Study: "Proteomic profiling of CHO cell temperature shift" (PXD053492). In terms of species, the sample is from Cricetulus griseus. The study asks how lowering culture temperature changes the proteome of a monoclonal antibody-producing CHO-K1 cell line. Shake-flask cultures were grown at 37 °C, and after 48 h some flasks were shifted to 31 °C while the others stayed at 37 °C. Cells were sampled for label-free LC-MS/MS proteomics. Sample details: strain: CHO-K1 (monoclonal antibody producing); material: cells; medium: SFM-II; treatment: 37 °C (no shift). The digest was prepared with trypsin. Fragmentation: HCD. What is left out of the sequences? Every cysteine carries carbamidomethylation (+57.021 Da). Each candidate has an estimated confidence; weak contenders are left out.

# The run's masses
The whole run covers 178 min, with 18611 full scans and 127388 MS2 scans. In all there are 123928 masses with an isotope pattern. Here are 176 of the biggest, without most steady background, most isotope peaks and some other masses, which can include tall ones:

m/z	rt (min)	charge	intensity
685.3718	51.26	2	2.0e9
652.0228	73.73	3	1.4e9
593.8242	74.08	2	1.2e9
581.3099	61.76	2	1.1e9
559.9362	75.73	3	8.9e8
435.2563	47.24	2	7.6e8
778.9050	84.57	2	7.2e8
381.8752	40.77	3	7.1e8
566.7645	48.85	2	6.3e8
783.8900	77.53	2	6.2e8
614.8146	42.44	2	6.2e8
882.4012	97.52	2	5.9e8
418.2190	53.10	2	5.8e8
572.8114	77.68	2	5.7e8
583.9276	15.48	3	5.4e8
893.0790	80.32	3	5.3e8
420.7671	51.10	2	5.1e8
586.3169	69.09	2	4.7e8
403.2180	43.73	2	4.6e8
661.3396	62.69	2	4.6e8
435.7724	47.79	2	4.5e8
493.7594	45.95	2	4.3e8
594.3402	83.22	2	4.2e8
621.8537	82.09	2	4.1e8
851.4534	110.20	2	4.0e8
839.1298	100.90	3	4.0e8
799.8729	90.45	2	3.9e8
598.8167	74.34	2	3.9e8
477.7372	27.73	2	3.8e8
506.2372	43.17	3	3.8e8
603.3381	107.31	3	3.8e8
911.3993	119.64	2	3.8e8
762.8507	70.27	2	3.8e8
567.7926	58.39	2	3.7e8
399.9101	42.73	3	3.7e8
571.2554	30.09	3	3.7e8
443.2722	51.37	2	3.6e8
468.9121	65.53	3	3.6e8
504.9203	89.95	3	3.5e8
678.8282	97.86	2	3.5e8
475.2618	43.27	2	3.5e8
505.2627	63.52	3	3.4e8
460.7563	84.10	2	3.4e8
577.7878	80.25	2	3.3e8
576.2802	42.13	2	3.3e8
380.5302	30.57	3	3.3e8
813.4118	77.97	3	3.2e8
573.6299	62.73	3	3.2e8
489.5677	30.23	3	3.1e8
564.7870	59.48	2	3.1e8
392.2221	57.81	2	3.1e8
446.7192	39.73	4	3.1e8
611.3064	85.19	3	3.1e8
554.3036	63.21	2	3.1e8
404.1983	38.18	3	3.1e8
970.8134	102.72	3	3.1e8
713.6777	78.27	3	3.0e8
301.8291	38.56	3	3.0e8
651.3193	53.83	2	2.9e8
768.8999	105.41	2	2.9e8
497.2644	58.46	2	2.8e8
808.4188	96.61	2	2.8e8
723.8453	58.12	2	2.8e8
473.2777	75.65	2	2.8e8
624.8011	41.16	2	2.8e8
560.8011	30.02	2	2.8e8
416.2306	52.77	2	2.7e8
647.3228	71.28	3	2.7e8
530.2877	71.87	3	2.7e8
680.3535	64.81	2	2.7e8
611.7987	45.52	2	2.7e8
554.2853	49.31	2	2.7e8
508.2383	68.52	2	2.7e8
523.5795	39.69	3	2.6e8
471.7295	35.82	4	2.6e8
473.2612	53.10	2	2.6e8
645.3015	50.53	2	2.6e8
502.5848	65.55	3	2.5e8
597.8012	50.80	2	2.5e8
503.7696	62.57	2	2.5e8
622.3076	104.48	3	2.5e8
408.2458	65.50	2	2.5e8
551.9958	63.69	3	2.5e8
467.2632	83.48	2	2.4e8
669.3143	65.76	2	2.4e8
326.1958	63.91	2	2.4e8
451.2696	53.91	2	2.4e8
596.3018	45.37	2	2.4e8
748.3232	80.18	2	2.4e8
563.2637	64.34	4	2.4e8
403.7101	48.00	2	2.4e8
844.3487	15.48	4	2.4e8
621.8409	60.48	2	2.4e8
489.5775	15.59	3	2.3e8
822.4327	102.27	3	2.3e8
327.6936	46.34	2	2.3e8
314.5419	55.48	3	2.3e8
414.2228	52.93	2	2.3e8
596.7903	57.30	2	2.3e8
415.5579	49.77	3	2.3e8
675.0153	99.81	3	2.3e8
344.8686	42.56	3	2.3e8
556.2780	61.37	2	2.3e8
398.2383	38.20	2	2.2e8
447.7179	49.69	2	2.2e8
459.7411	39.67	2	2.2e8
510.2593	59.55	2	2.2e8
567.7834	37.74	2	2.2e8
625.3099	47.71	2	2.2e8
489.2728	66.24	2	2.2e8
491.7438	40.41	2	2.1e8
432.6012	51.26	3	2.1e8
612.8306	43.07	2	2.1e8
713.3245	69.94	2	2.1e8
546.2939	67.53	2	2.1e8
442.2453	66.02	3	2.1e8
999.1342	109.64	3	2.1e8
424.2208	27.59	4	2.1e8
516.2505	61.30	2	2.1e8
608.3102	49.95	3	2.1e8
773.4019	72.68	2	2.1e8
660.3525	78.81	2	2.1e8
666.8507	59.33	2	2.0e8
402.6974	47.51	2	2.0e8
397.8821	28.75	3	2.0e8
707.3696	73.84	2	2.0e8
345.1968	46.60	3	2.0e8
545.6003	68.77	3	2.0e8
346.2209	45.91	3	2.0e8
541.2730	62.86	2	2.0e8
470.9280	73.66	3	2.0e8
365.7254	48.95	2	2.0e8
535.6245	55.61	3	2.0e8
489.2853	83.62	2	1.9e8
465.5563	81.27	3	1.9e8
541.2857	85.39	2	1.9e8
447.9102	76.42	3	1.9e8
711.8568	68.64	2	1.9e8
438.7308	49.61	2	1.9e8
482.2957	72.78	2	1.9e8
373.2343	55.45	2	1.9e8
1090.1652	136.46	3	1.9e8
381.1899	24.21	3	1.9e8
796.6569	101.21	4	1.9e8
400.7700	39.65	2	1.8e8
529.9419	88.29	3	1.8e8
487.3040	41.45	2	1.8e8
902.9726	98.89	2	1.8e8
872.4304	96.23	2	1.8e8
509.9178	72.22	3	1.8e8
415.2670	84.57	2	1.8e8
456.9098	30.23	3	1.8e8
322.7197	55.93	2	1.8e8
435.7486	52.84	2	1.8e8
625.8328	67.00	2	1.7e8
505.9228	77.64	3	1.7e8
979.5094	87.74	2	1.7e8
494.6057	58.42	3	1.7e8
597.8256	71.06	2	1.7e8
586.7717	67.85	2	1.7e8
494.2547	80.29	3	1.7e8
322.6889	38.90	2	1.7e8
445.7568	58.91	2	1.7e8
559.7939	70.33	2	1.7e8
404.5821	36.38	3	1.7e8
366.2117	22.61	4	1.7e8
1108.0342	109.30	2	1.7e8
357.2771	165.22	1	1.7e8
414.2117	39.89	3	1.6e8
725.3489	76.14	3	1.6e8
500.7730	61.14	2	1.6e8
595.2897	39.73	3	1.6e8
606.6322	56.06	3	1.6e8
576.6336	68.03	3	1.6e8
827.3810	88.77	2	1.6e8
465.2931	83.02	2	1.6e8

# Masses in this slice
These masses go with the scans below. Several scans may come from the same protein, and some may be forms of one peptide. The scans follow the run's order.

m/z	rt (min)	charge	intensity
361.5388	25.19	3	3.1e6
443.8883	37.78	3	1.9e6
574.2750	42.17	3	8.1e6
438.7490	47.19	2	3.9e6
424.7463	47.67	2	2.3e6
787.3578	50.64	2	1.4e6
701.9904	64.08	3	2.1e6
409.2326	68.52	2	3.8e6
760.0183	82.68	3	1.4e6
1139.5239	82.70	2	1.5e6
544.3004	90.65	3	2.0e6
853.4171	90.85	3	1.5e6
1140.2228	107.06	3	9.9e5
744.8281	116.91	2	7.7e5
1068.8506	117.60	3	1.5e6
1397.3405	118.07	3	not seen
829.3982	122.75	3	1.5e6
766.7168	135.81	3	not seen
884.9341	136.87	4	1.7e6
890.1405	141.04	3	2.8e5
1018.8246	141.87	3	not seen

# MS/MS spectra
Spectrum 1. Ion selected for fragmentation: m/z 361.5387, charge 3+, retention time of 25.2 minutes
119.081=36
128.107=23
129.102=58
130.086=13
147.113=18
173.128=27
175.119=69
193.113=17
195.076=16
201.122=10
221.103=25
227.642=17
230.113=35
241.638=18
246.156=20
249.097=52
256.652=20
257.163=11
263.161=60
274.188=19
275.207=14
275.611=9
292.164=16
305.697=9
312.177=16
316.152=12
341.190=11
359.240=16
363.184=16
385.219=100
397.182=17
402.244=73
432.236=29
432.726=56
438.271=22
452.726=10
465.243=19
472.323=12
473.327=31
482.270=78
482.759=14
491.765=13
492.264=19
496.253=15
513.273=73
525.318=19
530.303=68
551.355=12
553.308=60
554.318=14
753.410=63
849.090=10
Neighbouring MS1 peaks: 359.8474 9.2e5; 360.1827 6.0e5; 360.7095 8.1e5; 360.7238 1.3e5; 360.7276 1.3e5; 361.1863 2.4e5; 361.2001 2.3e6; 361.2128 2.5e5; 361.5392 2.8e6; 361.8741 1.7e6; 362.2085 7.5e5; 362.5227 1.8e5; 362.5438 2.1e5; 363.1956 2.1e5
Labelled peaks:
  175.119 y1 +R
  274.188 y2 +V
  402.244 y3 +Q
  530.303 y4 +Q
  385.219 b3 +LRD
  193.113 b3++
  482.270 b4 +P
  241.638 b4++
  553.308 b5 +A
  341.190 b6++ +Q
  257.163 y2-NH3
  513.273 y4-NH3
  465.243 b4-NH3
Peptide matches:
1) LRDPAQQVR: very strong
From: Condensin complex subunit 1 (Ncapd2, G3GUM5)

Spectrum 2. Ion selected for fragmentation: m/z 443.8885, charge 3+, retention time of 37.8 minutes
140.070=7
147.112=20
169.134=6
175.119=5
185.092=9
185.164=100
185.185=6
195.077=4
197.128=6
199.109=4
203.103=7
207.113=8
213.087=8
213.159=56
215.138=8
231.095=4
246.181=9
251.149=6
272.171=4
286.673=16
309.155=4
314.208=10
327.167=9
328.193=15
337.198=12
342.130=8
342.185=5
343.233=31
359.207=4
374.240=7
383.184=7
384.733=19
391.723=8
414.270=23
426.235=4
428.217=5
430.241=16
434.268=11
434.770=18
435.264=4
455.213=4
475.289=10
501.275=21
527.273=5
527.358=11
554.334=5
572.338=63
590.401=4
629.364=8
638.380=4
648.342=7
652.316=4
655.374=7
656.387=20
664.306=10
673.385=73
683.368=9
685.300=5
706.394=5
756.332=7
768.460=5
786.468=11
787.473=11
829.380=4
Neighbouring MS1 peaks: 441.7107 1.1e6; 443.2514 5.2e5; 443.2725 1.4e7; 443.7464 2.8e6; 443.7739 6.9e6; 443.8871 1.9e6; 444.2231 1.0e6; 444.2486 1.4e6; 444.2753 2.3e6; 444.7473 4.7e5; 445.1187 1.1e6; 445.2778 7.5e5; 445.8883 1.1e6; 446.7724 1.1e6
Labelled peaks:
  175.119 y1 +R
  272.171 y2 +P
  359.207 y3 +S
  430.241 y4 +A
  501.275 y5 +A
  648.342 y6 +F
  251.149 b2 +HL
  829.380 b7
  207.113 y4-NH3++
  664.306 b6-H2O
Peptide matches:
1) HLQDSTFAASPR: strong
From: Nuclear pore complex protein Nup85 (Nup85, A0A9J7GBW9)

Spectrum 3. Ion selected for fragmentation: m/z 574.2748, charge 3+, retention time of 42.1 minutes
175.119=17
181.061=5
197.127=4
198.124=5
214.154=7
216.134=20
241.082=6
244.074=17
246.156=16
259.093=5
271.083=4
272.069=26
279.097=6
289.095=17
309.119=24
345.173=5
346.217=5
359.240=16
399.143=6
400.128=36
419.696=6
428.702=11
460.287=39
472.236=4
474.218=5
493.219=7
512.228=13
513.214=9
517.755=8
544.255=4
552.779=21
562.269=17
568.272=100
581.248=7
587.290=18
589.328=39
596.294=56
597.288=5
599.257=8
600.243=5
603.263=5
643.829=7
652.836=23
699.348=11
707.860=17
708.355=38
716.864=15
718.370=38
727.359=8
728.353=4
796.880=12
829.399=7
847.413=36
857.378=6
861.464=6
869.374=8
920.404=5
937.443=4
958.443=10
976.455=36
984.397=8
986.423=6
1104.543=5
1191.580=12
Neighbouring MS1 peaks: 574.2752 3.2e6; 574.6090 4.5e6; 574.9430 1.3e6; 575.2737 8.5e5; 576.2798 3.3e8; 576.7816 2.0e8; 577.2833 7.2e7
Labelled peaks:
  175.119 y1 +R
  246.156 y2 +A
  359.240 y3 +L
  460.287 y4 +T
  589.328 y5 +E
  718.370 y6 +E
  847.413 y7 +E
  976.455 y8 +E
  1104.543 y9 +K
  552.779 y9++
  1191.580 y10 +S
  596.294 y10++
  652.836 y11++ +I
  716.864 y12++ +Q
  796.880 y13++ +C
  289.095 b2 +QC
  829.399 y7-H2O
  958.443 y8-H2O
  587.290 y10-H2O++
  643.829 y11-H2O++
  707.860 y12-H2O++
  708.355 y12-NH3++
  271.083 b2-H2O
  272.069 b2-NH3
  399.143 b3-H2O
  400.128 b3-NH3
  512.228 b4-H2O
  513.214 b4-NH3
  599.257 b5-H2O
  600.243 b5-NH3
  727.359 b6-H2O
  857.378 b7-NH3
  428.702 b7-H2O++
  986.423 b8-NH3
  493.219 b8-H2O++
  568.272 prec-H2O+++
  198.124 SK-H2O internal
  216.134 SK internal
  241.082 EE-H2O internal
  259.093 EE internal
  474.218 SKEE internal
Peptide matches:
1) QCQISKEEEETLAR: very strong
From: CWF19-like protein 1 (Cwf19l1, A0A061IHC6)

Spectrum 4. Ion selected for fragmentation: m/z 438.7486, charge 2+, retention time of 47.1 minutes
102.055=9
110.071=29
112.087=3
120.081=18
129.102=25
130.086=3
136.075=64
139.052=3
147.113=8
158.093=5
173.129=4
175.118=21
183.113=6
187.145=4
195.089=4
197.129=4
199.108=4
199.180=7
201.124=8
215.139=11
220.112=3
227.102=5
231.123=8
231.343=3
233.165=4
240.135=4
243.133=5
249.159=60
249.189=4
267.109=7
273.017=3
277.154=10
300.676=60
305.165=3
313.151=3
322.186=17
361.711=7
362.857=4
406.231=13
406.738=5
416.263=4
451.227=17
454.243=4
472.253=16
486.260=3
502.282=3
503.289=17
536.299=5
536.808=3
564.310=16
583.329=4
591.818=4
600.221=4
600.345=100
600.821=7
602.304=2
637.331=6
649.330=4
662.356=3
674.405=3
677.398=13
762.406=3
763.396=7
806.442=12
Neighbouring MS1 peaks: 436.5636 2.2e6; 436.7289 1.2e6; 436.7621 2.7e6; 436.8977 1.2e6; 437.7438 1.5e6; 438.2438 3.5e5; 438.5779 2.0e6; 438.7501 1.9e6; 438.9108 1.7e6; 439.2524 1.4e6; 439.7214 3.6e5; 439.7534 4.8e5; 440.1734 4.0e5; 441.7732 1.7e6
Labelled peaks:
  175.118 y1 +R
  416.263 y3 +QL
  503.289 y4 +S
  600.345 y5 +P
  300.676 y5++
  277.154 b2 +YL
  158.093 y1-NH3
  249.159 a2
  313.151 PSQ internal
  112.087 Imm-R-NH3
  136.075 Imm-Y
Peptide matches:
1) YLPSQLR: weak
From: Condensin complex subunit 1 (Ncapd2, G3GUM5), if the peptide is right

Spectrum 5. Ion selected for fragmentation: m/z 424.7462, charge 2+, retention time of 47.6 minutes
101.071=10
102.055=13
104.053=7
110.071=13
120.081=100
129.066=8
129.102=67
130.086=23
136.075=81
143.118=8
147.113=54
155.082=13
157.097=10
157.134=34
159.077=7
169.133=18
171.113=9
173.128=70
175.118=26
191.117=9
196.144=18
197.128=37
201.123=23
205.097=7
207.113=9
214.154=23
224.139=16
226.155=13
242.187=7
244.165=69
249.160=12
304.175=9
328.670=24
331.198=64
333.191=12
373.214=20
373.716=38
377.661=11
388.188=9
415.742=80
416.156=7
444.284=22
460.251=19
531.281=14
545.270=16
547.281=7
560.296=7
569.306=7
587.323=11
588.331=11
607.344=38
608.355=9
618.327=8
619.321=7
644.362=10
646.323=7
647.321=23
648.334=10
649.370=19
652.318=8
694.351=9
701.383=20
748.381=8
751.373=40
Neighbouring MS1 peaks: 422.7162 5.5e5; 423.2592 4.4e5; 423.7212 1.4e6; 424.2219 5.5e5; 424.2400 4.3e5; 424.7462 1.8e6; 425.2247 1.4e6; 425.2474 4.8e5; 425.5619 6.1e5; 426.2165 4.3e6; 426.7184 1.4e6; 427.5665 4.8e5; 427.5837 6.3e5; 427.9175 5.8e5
Labelled peaks:
  147.113 y1 +K
  244.165 y2 +P
  331.198 y3 +S
  444.284 y4 +L
  607.344 y5 +Y
  304.175 y5++
  129.102 y1-H2O
  130.086 y1-NH3
  226.155 y2-H2O
  224.139 b2-H2O
  388.188 b3-NH3
  587.323 b5-H2O
  101.071 a1
  214.154 a2
  415.742 prec-H2O++
  136.075 Imm-Y
Peptide matches:
1) QLYLSPK: very strong
From: Condensin complex subunit 1 (Ncapd2, G3GUM5)

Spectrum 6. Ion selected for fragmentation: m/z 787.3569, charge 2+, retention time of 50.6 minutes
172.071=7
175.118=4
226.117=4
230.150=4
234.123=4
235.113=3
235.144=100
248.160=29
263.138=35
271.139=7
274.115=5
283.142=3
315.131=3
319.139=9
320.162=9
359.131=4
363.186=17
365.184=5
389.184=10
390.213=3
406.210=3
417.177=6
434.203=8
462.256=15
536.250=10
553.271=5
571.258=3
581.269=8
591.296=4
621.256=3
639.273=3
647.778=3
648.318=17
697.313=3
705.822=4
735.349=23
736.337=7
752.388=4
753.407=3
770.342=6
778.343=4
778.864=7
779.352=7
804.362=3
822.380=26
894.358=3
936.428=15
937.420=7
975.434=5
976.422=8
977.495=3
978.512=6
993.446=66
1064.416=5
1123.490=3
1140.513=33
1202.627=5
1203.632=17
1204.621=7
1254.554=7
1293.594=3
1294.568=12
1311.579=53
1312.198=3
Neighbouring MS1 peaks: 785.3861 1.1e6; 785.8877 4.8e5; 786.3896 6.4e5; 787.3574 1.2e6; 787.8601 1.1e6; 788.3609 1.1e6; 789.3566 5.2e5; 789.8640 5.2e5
Labelled peaks:
  248.160 y2 +TK
  363.186 y3 +D
  462.256 y4 +V
  591.296 y5 +E
  648.318 y6 +G
  735.349 y7 +S
  822.380 y8 +S
  936.428 y9 +N
  993.446 y10 +G
  1140.513 y11 +F
  1254.554 y12 +N
  1311.579 y13 +G
  705.822 y14++ +V
  263.138 b2 +YV
  320.162 b3 +G
  434.203 b4 +N
  581.269 b5 +F
  230.150 y2-H2O
  975.434 y10-H2O
  976.422 y10-NH3
  1123.490 y11-NH3
  647.778 y13-NH3++
  697.313 y14-NH3++
  417.177 b4-NH3
  235.144 a2
  406.210 a4
  172.071 GN internal
  271.139 VGN internal
  319.139 GNF internal
Peptide matches:
1) YVGNFGNSSGEVDTK: very strong
From: CWF19-like protein 1 (Cwf19l1, A0A061IHC6)

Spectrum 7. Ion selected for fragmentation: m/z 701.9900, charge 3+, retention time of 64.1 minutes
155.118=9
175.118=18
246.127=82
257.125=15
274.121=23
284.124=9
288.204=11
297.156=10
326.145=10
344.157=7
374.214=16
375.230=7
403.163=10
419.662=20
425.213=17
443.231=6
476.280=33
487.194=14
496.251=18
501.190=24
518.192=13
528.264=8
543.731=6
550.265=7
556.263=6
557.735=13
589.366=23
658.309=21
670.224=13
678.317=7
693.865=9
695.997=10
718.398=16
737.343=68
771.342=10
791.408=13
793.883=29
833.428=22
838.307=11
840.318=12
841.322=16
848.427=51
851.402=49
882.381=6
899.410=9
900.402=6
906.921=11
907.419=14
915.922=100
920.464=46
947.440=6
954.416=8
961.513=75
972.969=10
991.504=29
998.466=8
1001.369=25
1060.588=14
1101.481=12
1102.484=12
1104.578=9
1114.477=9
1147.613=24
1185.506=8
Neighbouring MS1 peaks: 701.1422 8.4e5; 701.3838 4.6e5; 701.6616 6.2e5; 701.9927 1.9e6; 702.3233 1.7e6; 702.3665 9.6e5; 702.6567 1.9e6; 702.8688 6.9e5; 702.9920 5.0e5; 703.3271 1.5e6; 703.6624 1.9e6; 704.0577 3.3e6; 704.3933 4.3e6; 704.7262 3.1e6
Labelled peaks:
  175.118 y1 +R
  374.214 y3 +AQ
  1102.484 y10
  658.309 y12++ +GR
  737.343 y14++ +AS
  793.883 y15++ +L
  851.402 y16++ +D
  915.922 y17++ +E
  274.121 b2 +CL
  403.163 b3 +E
  518.192 b4 +D
  550.265 b10++
  906.921 y17-H2O++
  907.419 y17-NH3++
  771.342 b7-H2O
  246.127 a2
Peptide matches:
1) CLEDLASGRPGCGELDAQR: very strong
From: Nuclear pore complex protein Nup85 (Nup85, A0A9J7GBW9)
Further peaks fit a co-eluting peptide: AGQSVIGLQMGTNK (2+, m/z 702.37): b3 257.125, b4 344.157, y6 678.317, y7 791.408, y8 848.427, y9 961.513, y11 1147.613

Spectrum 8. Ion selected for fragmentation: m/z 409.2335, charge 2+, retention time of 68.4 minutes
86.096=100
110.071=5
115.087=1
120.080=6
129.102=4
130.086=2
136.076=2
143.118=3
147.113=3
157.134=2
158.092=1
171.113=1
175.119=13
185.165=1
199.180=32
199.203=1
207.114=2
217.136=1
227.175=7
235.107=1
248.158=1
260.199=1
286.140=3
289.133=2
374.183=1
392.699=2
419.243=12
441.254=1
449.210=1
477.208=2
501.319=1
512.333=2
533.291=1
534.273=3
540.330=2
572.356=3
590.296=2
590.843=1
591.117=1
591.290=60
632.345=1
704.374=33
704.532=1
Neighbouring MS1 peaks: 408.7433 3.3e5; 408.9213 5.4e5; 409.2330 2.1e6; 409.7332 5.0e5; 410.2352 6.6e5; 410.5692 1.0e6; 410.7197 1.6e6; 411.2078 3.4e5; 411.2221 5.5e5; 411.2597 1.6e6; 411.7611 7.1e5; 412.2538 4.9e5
Labelled peaks:
  175.119 y1 +R
  419.243 y3 +LM
  534.273 y4 +D
  591.290 y5 +G
  704.374 y6 +L
  227.175 b2 +IL
  158.092 y1-NH3
  289.133 y2-NH3
  199.180 a2
  143.118 LG-CO internal
  171.113 LG internal
  286.140 LGD internal
  86.096 Imm-L/I
Peptide matches:
1) ILGDLMR: very strong
From: Nuclear pore complex protein Nup85 (Nup85, A0A9J7GBW9)

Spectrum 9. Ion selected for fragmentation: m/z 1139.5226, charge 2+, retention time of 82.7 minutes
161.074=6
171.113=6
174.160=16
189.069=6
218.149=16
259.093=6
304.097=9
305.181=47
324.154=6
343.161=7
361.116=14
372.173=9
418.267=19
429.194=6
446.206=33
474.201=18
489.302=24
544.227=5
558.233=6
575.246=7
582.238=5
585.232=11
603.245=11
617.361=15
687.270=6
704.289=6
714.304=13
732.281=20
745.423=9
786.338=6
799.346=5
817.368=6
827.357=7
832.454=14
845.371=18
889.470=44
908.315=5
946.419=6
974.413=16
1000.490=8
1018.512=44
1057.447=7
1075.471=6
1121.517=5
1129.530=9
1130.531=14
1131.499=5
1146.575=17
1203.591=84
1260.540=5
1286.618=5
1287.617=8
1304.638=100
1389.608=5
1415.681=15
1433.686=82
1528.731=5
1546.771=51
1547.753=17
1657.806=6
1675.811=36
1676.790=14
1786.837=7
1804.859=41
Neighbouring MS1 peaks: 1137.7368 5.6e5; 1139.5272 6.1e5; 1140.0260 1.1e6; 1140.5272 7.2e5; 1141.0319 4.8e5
Labelled peaks:
  218.149 y2 +AK
  305.181 y3 +S
  418.267 y4 +L
  489.302 y5 +A
  617.361 y6 +Q
  745.423 y7 +Q
  832.454 y8 +S
  889.470 y9 +G
  1018.512 y10 +E
  1146.575 y11 +Q
  1203.591 y12 +G
  1304.638 y13 +T
  1433.686 y14 +E
  1546.771 y15 +L
  1675.811 y16 +E
  1804.859 y17 +E
  189.069 b2 +GM
  304.097 b3 +D
  361.116 b4 +G
  474.201 b5 +I
  603.245 b6 +E
  732.281 b7 +E
  845.371 b8 +L
  974.413 b9 +E
  1075.471 b10 +T
  1260.540 b12 +GQ
  1000.490 y10-H2O
  1129.530 y11-NH3
  1286.618 y13-H2O
  1287.617 y13-NH3
  1415.681 y14-H2O
  1657.806 y16-H2O
  1786.837 y17-H2O
  585.232 b6-H2O
  827.357 b8-H2O
  1057.447 b10-H2O
  161.074 a2
  446.206 a5
  575.246 a6
  704.289 a7
  946.419 a9
  1130.531 prec-H2O++
  171.113 GI internal
  259.093 EE internal
  372.173 IEE internal
Peptide matches:
1) GMDGIEELETGQEGSQQALSAK: very strong
From: Condensin complex subunit 1 (Ncapd2, G3GUM5)

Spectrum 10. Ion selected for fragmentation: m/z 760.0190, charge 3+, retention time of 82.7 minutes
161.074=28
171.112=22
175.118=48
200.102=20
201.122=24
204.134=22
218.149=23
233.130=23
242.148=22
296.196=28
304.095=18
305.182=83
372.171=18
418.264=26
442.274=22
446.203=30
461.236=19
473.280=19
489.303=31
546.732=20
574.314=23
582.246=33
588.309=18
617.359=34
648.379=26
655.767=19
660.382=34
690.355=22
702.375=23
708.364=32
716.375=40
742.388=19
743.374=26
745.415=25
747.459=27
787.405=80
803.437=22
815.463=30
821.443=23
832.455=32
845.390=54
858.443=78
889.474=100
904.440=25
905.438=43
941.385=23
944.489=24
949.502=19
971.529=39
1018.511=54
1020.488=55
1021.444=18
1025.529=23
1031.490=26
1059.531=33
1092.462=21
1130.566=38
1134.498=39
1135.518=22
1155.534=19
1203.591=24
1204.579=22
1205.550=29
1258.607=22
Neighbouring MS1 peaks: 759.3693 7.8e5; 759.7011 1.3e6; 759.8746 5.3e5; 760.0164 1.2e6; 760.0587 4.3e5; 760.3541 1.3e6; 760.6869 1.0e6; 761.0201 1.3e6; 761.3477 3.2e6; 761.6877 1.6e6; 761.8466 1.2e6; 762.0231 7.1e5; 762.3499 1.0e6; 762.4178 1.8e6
The same neutral mass as scan 9, in a different charge state and at about the same time. The peaks in common include scan 9's y4, y5, y6, y7, y8, y9, y10 and y12.
Labelled peaks:
  218.149 y2 +AK
  305.182 y3 +S
  418.264 y4 +L
  489.303 y5 +A
  617.359 y6 +Q
  745.415 y7 +Q
  832.455 y8 +S
  889.474 y9 +G
  1018.511 y10 +E
  1203.591 y12 +GQ
  304.095 b3 +GMD
  201.122 y2-NH3
  161.074 a2
Peptide matches:
1) GMDGIEELETGQEGSQQALSAK: very strong
From: Condensin complex subunit 1 (Ncapd2, G3GUM5)

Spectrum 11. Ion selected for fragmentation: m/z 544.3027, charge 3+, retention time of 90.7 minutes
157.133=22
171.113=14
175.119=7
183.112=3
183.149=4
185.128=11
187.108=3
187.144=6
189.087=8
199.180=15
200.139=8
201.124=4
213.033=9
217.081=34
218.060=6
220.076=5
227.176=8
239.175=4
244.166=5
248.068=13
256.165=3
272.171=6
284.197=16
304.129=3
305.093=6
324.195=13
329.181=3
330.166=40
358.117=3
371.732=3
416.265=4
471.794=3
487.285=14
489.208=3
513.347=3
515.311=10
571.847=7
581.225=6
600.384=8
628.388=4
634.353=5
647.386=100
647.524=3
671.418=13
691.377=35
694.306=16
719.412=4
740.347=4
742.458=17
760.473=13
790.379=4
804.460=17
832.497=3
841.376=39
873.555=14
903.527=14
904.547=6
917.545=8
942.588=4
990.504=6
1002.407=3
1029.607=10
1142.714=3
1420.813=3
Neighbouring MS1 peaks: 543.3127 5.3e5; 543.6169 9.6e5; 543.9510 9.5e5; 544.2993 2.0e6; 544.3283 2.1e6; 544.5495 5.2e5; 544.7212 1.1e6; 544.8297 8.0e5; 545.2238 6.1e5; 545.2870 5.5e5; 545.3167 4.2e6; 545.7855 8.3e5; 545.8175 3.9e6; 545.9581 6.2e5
Labelled peaks:
  175.119 y1 +R
  272.171 y2 +P
  513.347 y4 +LK
  600.384 y5 +S
  671.418 y6 +A
  742.458 y7 +A
  371.732 y7++
  942.588 y9 +SL
  471.794 y9++
  1029.607 y10 +S
  515.311 y10++
  571.847 y11++ +I
  628.388 y12++ +L
  218.060 b2 +CG
  305.093 b3 +S
  489.208 b5 +AL
  358.117 b4-H2O
Peptide matches:
1) CGSALISSLAASLKPR: very strong
From: CWF19-like protein 1 (Cwf19l1, A0A061IHC6)

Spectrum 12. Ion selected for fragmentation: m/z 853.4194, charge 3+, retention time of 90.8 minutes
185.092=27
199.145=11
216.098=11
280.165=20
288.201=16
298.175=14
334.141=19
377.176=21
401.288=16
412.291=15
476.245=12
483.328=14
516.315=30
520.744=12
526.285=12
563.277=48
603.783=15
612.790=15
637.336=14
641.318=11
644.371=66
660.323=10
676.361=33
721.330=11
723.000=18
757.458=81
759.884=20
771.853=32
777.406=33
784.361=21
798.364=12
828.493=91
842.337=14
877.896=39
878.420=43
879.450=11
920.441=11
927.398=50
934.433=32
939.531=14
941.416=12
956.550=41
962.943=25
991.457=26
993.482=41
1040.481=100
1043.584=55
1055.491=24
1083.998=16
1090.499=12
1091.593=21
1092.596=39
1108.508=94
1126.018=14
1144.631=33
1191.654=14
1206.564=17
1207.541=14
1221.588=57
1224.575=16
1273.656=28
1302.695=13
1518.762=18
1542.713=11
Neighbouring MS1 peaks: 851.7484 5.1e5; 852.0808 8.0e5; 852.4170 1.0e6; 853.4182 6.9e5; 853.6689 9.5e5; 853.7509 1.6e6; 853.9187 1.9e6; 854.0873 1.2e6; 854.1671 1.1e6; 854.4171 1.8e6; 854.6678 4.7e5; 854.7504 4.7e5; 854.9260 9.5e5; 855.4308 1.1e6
Labelled peaks:
  377.176 y3 +SDR
  476.245 y4 +V
  563.277 y5 +S
  676.361 y6 +L
  777.406 y7 +T
  993.482 y9 +DT
  1108.508 y10 +D
  1221.588 y11 +L
  1518.762 y14 +PSI
  759.884 y14++
  199.145 b2 +VV
  927.398 b8
  1040.481 b9 +L
  520.744 b9++
  1224.575 b11 +PS
  612.790 b11++
  1090.499 y10-H2O
  1206.564 b11-H2O
  1207.541 b11-NH3
  603.783 b11-H2O++
  660.323 b12-H2O++
  280.165 LPS-H2O internal
  298.175 LPS internal
  526.285 PSILD internal
Peptide matches:
1) VVSCHSQELPSILDDTTLSVSDR: very strong
From: Condensin complex subunit 1 (Ncapd2, G3GUM5)

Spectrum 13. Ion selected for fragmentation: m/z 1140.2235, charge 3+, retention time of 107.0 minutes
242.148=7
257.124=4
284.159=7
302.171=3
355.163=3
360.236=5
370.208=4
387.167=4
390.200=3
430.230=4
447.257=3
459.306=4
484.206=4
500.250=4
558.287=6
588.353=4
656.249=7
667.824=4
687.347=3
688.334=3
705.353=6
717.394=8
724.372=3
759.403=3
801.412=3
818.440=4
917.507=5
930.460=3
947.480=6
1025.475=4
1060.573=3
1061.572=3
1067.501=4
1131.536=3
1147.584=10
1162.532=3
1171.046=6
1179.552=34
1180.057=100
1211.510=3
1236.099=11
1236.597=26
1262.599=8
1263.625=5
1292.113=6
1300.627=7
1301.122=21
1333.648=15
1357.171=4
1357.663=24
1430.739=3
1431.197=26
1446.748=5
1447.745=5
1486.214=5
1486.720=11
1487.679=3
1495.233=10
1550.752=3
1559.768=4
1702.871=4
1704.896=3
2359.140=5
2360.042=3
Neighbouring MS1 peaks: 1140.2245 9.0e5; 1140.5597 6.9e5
Labelled peaks:
  360.236 y3 +KGR
  459.306 y4 +V
  588.353 y5 +E
  717.394 y6 +E
  917.507 y8 +TV
  1147.584 y10 +TE
  1262.599 y11 +D
  1333.648 y12 +A
  1446.748 y13 +I
  1067.501 y19++
  1131.536 y20++ +Q
  1180.057 y21++ +P
  1236.597 y22++ +L
  1301.122 y23++ +E
  1357.663 y24++ +L
  1431.197 y25++ +F
  1495.233 y26++ +Q
  302.171 b3 +STL
  430.230 b4 +Q
  558.287 b5 +Q
  705.353 b6 +F
  818.440 b7 +L
  947.480 b8 +E
  1060.573 b9 +L
  1171.046 y21-H2O++
  1292.113 y23-H2O++
  1486.214 y26-H2O++
  1486.720 y26-NH3++
  1550.752 y27-NH3++
  284.159 b3-H2O
  687.347 b6-H2O
  688.334 b6-NH3
  801.412 b7-NH3
  930.460 b8-NH3
  242.148 LQ internal
  257.124 QQ internal
  355.163 PQE internal
  370.208 LQQ internal
  484.206 PQEE internal
  1061.572 b9 M+1
  1447.745 y13 M+1
Peptide matches:
1) STLQQFLELPQEEGDQ(+0.98)QIADTETVEEVKGR: very weak
2) STLQQFLELPQ(+0.98)EEGDQQIADTETVEEVKGR: very weak
3) STLQQFLELPQEEGDQQ(+0.98)IADTETVEEVKGR: very weak
Too few site-determining ions to place the modification firmly.
From: Condensin complex subunit 1 (Ncapd2, G3GUM5), if the peptide is right

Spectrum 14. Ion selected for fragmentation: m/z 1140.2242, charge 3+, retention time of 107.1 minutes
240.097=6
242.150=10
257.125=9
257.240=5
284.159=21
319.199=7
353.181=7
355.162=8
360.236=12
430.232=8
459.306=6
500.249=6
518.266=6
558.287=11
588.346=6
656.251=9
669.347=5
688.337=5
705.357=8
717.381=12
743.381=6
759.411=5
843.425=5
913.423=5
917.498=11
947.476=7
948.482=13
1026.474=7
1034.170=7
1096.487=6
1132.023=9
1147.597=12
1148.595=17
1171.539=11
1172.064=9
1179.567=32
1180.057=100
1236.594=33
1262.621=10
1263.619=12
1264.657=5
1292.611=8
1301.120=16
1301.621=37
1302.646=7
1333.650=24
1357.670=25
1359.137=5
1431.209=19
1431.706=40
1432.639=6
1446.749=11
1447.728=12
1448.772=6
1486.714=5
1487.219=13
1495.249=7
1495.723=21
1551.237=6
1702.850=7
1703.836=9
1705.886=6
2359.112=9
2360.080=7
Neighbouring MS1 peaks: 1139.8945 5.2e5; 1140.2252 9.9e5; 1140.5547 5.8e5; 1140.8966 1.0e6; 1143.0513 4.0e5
Labelled peaks:
  360.236 y3 +KGR
  459.306 y4 +V
  588.346 y5 +E
  717.381 y6 +E
  917.498 y8 +TV
  1147.597 y10 +TE
  1262.621 y11 +D
  1333.650 y12 +A
  1446.749 y13 +I
  1703.836 y15 +Q(+0.98)Q
  2359.112 y21
  1180.057 y21++
  1236.594 y22++ +L
  1301.120 y23++ +E
  1357.670 y24++ +L
  1431.209 y25++ +F
  430.232 b4
  558.287 b5 +Q
  705.357 b6 +F
  947.476 b8 +LE
  843.425 y15-H2O++
  1171.539 y21-NH3++
  1292.611 y23-NH3++
  1486.714 y26-NH3++
  284.159 b3-H2O
  688.337 b6-NH3
  242.150 LQ internal
  257.125 QQ internal
  355.162 PQE internal
  656.251 PQEEGD internal
  1148.595 y10 M+1
  1263.619 y11 M+1
  1301.621 y23++ M+1
  1431.706 y25++ M+1
  1487.219 y26-NH3++ M+1
Peptide matches:
1) STLQQFLELPQEEGDQ(+0.98)QIADTETVEEVKGR: very weak
2) STLQQFLELPQ(+0.98)EEGDQQIADTETVEEVKGR: very weak
3) STLQQFLELPQEEGDQQ(+0.98)IADTETVEEVKGR: very weak
Too few site-determining ions to place the modification firmly.
From: Condensin complex subunit 1 (Ncapd2, G3GUM5)

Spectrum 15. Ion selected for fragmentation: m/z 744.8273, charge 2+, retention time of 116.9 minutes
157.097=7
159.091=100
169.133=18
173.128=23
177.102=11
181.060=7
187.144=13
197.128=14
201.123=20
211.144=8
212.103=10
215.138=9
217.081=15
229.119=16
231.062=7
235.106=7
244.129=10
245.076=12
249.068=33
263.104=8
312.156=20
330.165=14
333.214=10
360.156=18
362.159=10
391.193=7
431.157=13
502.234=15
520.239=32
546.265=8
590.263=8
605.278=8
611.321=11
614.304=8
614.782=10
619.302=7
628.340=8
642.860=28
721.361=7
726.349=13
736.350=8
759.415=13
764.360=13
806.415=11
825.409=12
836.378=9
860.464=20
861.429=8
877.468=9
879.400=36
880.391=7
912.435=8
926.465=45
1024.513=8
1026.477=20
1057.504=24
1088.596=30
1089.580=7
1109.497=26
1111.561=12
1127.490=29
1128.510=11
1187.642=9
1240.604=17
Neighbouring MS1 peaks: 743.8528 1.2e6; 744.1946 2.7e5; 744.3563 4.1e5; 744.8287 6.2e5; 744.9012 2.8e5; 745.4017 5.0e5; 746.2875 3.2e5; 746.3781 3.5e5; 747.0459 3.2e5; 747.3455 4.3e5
Labelled peaks:
  249.068 y2 +DD
  362.159 y3 +L
  244.129 b2 +KD
  391.193 b3 +F
  520.239 b4 +E
  764.360 b6 +PF
  879.400 b7 +D
  1026.477 b8 +F
  1127.490 b9 +T
  1240.604 b10 +L
  231.062 y2-H2O
  502.234 b4-H2O
  1109.497 b9-H2O
  312.156 TLD-H2O internal
  330.165 TLD internal
  360.156 PFD internal
Peptide matches:
1) KDFEPFDFTLDD: very strong
From: CWF19-like protein 1 (Cwf19l1, A0A061IHC6)

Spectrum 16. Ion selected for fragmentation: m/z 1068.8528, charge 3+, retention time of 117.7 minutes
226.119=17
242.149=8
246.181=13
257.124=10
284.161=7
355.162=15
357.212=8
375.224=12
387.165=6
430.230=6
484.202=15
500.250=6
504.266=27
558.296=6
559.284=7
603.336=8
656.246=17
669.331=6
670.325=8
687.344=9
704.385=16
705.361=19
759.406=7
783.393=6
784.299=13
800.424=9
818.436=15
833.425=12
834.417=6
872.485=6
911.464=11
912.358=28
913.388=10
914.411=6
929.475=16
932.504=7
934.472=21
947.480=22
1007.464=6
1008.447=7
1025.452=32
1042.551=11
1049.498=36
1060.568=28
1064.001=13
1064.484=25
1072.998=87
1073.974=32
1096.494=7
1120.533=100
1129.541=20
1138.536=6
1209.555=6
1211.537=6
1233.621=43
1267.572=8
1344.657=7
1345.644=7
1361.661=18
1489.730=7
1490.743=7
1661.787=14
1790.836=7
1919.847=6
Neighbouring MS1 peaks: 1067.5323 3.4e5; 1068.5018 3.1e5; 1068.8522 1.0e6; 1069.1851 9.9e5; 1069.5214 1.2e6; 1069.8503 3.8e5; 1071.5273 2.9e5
Labelled peaks:
  246.181 y2 +VK
  375.224 y3 +E
  504.266 y4 +E
  603.336 y5 +V
  704.385 y6 +T
  833.425 y7 +E
  934.472 y8 +T
  1049.498 y9 +D
  1120.533 y10 +A
  1233.621 y11 +I
  1361.661 y12 +Q
  1489.730 y13 +Q
  1661.787 y15 +GD
  1790.836 y16 +E
  1919.847 y17 +E
  1072.998 y19++ +PQ
  1129.541 y20++ +L
  430.230 b4
  558.296 b5 +Q
  705.361 b6 +F
  818.436 b7 +L
  947.480 b8 +E
  1060.568 b9 +L
  357.212 y3-H2O
  1344.657 y12-NH3
  1064.001 y19-H2O++
  1064.484 y19-NH3++
  284.161 b3-H2O
  687.344 b6-H2O
  800.424 b7-H2O
  929.475 b8-H2O
  1042.551 b9-H2O
  226.119 PQ internal
  242.149 LQ internal
  257.124 QQ internal
  355.162 PQE internal
  484.202 PQEE internal
  1490.743 y13 M+1
Peptide matches:
1) STLQQFLELPQEEGDQQIADTETVEEVK: very strong
From: Condensin complex subunit 1 (Ncapd2, G3GUM5)

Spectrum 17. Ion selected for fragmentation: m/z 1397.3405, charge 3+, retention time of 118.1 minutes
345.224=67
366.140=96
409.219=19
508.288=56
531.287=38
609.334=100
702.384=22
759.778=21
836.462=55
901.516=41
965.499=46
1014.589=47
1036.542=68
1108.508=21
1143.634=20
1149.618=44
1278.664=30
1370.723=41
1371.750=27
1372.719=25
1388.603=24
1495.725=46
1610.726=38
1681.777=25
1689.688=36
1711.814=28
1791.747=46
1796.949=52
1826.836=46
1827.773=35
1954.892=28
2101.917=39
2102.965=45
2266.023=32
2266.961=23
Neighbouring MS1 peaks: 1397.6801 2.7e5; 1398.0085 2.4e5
Labelled peaks:
  345.224 y3 +LGR
  508.288 y4 +Y
  609.334 y5 +T
  836.462 y7 +NI
  965.499 y8 +E
  1036.542 y9 +A
  1149.618 y10 +L
  1278.664 y11 +E
  1495.725 y13 +GC
  1610.726 y14 +D
  1711.814 y15 +T
  1826.836 y16 +D
  1954.892 y17 +Q
  2101.917 y18 +F
  901.516 b8
  1014.589 b9 +L
  1370.723 b13
  1796.949 b17
  702.384 PIQTYV internal
Peptide matches:
1) KAPIQTYVLGANNPETVQYFQDTDGCELAENITYLGR as its M+1 isotope: strong
From: CWF19-like protein 1 (Cwf19l1, A0A061IHC6)

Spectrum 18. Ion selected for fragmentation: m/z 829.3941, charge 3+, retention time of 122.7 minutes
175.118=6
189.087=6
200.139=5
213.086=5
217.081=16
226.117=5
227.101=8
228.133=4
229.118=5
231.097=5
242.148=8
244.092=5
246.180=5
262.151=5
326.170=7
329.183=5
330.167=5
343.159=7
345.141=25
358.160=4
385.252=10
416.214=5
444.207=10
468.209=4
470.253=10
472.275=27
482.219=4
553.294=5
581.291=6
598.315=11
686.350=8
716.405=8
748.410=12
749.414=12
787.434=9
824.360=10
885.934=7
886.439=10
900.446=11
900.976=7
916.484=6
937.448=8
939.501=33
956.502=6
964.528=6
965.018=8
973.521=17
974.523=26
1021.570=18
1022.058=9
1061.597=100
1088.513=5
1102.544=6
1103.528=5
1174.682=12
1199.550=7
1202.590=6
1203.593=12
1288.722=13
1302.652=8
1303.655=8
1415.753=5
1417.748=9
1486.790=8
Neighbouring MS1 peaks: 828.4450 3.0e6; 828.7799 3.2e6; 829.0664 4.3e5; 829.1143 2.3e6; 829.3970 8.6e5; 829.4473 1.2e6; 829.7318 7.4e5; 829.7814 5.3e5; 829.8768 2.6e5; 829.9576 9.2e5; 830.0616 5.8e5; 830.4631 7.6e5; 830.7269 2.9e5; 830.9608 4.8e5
Labelled peaks:
  246.180 y2 +VK
  472.275 y4 +PE
  716.405 y6 +ML
  787.434 y7 +A
  916.484 y8 +E
  1102.544 y9 +W
  900.446 b10
  213.086 b2-NH3
Peptide matches:
1) QTAAASAALDPEEEWEAMLPEVK: strong
From: Condensin complex subunit 1 (Ncapd2, G3GUM5)
Further peaks fit a co-eluting peptide: AAVENLPTFLVELSR (2+, m/z 829.96): y1 175.118, b3 242.148, y2 262.151, b6 598.315, y9 1061.597, y10 1174.682, y11 1288.722

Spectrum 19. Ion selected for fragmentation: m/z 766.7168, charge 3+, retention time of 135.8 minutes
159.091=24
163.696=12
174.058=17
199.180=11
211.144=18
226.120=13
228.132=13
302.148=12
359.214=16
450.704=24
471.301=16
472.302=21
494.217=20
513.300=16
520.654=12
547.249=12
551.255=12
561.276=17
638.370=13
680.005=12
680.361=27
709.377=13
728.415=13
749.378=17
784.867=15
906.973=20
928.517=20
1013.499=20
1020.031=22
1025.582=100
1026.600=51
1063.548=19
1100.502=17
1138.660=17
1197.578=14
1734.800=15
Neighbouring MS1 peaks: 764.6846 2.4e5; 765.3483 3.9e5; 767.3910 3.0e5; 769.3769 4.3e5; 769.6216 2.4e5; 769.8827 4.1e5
Labelled peaks:
  728.415 y6
  928.517 y8 +LS
  1025.582 y9 +P
  513.300 y9++
  1138.660 y10 +L
  638.370 y11++ +H
  906.973 y15++
  174.058 b1 +(+42.01)-M
Peptide matches:
1) (+42.01)-MSPQNFEFHLPLSPEELLK: strong
From: Condensin complex subunit 1 (Ncapd2, G3GUM5)

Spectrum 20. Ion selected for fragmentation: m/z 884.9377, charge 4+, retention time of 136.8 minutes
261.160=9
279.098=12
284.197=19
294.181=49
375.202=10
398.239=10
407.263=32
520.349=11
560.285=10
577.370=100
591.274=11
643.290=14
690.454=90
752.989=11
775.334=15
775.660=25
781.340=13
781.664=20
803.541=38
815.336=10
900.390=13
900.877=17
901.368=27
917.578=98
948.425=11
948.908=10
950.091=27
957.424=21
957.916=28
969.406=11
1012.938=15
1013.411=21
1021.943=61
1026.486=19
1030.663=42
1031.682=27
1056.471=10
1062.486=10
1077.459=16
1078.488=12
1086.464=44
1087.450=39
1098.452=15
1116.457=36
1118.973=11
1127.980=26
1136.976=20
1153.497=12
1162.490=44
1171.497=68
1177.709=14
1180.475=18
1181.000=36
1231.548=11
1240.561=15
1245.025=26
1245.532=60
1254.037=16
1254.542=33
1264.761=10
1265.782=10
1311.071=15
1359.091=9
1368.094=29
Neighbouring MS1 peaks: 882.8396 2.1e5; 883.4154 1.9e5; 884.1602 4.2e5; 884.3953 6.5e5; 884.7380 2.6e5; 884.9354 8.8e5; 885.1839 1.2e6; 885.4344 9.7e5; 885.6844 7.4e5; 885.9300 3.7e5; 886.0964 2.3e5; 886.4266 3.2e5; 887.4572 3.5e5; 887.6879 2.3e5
Labelled peaks:
  294.181 y2 +FK
  407.263 y3 +I
  520.349 y4 +I
  577.370 y5 +G
  690.454 y6 +L
  803.541 y7 +L
  917.578 y8 +N
  1030.663 y9 +L
  1264.761 y11 +SF
  643.290 b6
  900.390 b8 +QE
  1116.457 b10 +SE
  900.877 b16++
  957.424 b17++ +L
  1021.943 b18++ +E
  1086.464 b19++ +E
  1136.976 b20++ +T
  1254.037 b22++ +SF
  969.406 b9-H2O
  1098.452 b10-H2O
  948.425 b17-H2O++
  948.908 b17-NH3++
  1012.938 b18-H2O++
  1013.411 b18-NH3++
  1077.459 b19-H2O++
  1127.980 b20-H2O++
  1171.497 b21-H2O++
  1245.025 b22-H2O++
  1245.532 b22-NH3++
  1359.091 b24-NH3++
  261.160 FL internal
  284.197 LLG internal
  375.202 FLN internal
  398.239 NLLG internal
  1254.542 b22++ M+1
Peptide matches:
1) EATGHFQESEPFSHTDLEETSFLNLLGIIFK: very strong
From: Condensin complex subunit 1 (Ncapd2, G3GUM5)

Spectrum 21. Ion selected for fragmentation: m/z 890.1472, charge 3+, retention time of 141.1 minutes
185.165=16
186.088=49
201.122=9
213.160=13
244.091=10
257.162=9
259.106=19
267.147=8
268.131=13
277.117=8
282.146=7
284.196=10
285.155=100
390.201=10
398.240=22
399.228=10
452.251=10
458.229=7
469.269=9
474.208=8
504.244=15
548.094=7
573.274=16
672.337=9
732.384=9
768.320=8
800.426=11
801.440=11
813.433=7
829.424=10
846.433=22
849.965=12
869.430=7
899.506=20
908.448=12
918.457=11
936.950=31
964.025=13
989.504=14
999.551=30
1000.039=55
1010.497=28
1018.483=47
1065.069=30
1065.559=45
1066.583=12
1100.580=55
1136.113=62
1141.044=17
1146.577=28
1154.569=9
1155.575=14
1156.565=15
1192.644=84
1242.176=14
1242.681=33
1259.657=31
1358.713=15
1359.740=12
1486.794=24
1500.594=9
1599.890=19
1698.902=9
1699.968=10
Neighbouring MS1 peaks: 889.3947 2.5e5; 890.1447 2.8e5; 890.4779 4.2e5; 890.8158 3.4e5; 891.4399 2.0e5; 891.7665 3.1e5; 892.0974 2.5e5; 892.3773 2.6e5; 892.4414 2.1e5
Labelled peaks:
  846.433 y7
  1018.483 y9 +GD
  1146.577 y10 +K
  1259.657 y11 +L
  1358.713 y12 +V
  1486.794 y13 +Q
  1599.890 y14 +L
  800.426 y14++
  849.965 y15++ +V
  899.506 y16++ +V
  964.025 y17++ +E
  999.551 y18++ +A
  1065.069 y19++ +M
  1100.580 y20++ +A
  1136.113 y21++ +A
  1192.644 y22++ +L
  1242.176 y23++ +V
  186.088 b2 +NA
  285.155 b3 +V
  398.240 b4 +L
  469.269 b5 +A
  458.229 y4-H2O
  267.147 b3-H2O
  268.131 b3-NH3
  452.251 b5-NH3
  257.162 a3
  185.165 VL-CO internal
  213.160 VL internal
  244.091 DQ internal
  284.196 AVL internal
  1242.681 y23++ M+1
Peptide matches:
1) NAVLAAMAEVVLQVLKGDQLEETAR: very strong
From: Condensin complex subunit 1 (Ncapd2, G3GUM5)

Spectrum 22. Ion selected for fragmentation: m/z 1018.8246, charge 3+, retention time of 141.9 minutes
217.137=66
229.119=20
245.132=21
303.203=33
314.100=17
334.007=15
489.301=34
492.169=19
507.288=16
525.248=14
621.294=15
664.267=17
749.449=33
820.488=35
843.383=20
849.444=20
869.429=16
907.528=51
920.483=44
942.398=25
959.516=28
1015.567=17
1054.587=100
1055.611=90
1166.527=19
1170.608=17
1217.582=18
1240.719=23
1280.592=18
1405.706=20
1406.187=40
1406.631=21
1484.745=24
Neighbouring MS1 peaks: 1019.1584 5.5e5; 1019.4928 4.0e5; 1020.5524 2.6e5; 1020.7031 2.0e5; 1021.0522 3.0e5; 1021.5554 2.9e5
Labelled peaks:
  303.203 y3 +VGK
  489.301 y5 +SV
  749.449 y7 +FL
  820.488 y8 +A
  907.528 y9 +S
  1054.587 y10 +F
  1484.745 y14
  245.132 b2 +ML
  942.398 b16-NH3++
  217.137 a2
  229.119 LD internal
  492.169 DNFD internal
Peptide matches:
1) MLDNFDCFGDKLLDESVFSAFLSVVGK as its M+1 isotope: strong
From: Condensin complex subunit 1 (Ncapd2, G3GUM5)

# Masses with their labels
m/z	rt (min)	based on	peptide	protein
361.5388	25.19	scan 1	LRDPAQQVR	Ncapd2
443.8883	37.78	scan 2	HLQDSTFAASPR	Nup85
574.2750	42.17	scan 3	QCQISKEEEETLAR	Cwf19l1
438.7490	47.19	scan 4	YLPSQLR (only a guess)	Ncapd2, if the peptide is right
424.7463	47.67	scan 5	QLYLSPK	Ncapd2
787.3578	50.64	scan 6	YVGNFGNSSGEVDTK	Cwf19l1
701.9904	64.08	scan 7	CLEDLASGRPGCGELDAQR	Nup85
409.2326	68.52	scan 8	ILGDLMR	Nup85
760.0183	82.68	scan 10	GMDGIEELETGQEGSQQALSAK	Ncapd2
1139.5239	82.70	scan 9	GMDGIEELETGQEGSQQALSAK	Ncapd2
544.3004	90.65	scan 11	CGSALISSLAASLKPR	Cwf19l1
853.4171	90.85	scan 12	VVSCHSQELPSILDDTTLSVSDR	Ncapd2
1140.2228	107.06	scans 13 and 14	STLQQFLELPQEEGDQ(+0.98)QIADTETVEEVKGR (site uncertain)	Ncapd2
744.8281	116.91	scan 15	KDFEPFDFTLDD	Cwf19l1
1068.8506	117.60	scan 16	STLQQFLELPQEEGDQQIADTETVEEVK	Ncapd2
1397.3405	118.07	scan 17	KAPIQTYVLGANNPETVQYFQDTDGCELAENITYLGR as its M+1 isotope	Cwf19l1
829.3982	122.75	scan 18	QTAAASAALDPEEEWEAMLPEVK	Ncapd2
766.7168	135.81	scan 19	(+42.01)-MSPQNFEFHLPLSPEELLK	Ncapd2
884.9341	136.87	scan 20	EATGHFQESEPFSHTDLEETSFLNLLGIIFK	Ncapd2
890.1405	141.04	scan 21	NAVLAAMAEVVLQVLKGDQLEETAR	Ncapd2
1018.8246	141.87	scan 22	MLDNFDCFGDKLLDESVFSAFLSVVGK as its M+1 isotope	Ncapd2

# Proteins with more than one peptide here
- Scans 1, 5, 9, 10, 12, 14, 16, 18, 19, 20, 21 and 22: 11 peptides of Condensin complex subunit 1 (Ncapd2, G3GUM5). These scans cover residues 1-19, 88-110, 335-359, 466-518, 537-567, 690-696, 1091-1099, 1233-1259 and 1286-1307 of its 1391 residues. Scans 4 and 13 may belong here too.
- Scans 2, 7 and 8: 3 peptides of Nuclear pore complex protein Nup85 (Nup85, A0A9J7GBW9). These scans cover residues 233-239, 269-280 and 604-622 of its 657 residues.
- Scans 3, 6, 11, 15 and 17: 5 peptides of CWF19-like protein 1 (Cwf19l1, A0A061IHC6). These scans cover residues 62-98, 160-174, 176-191, 509-522 and 526-537 of its 537 residues.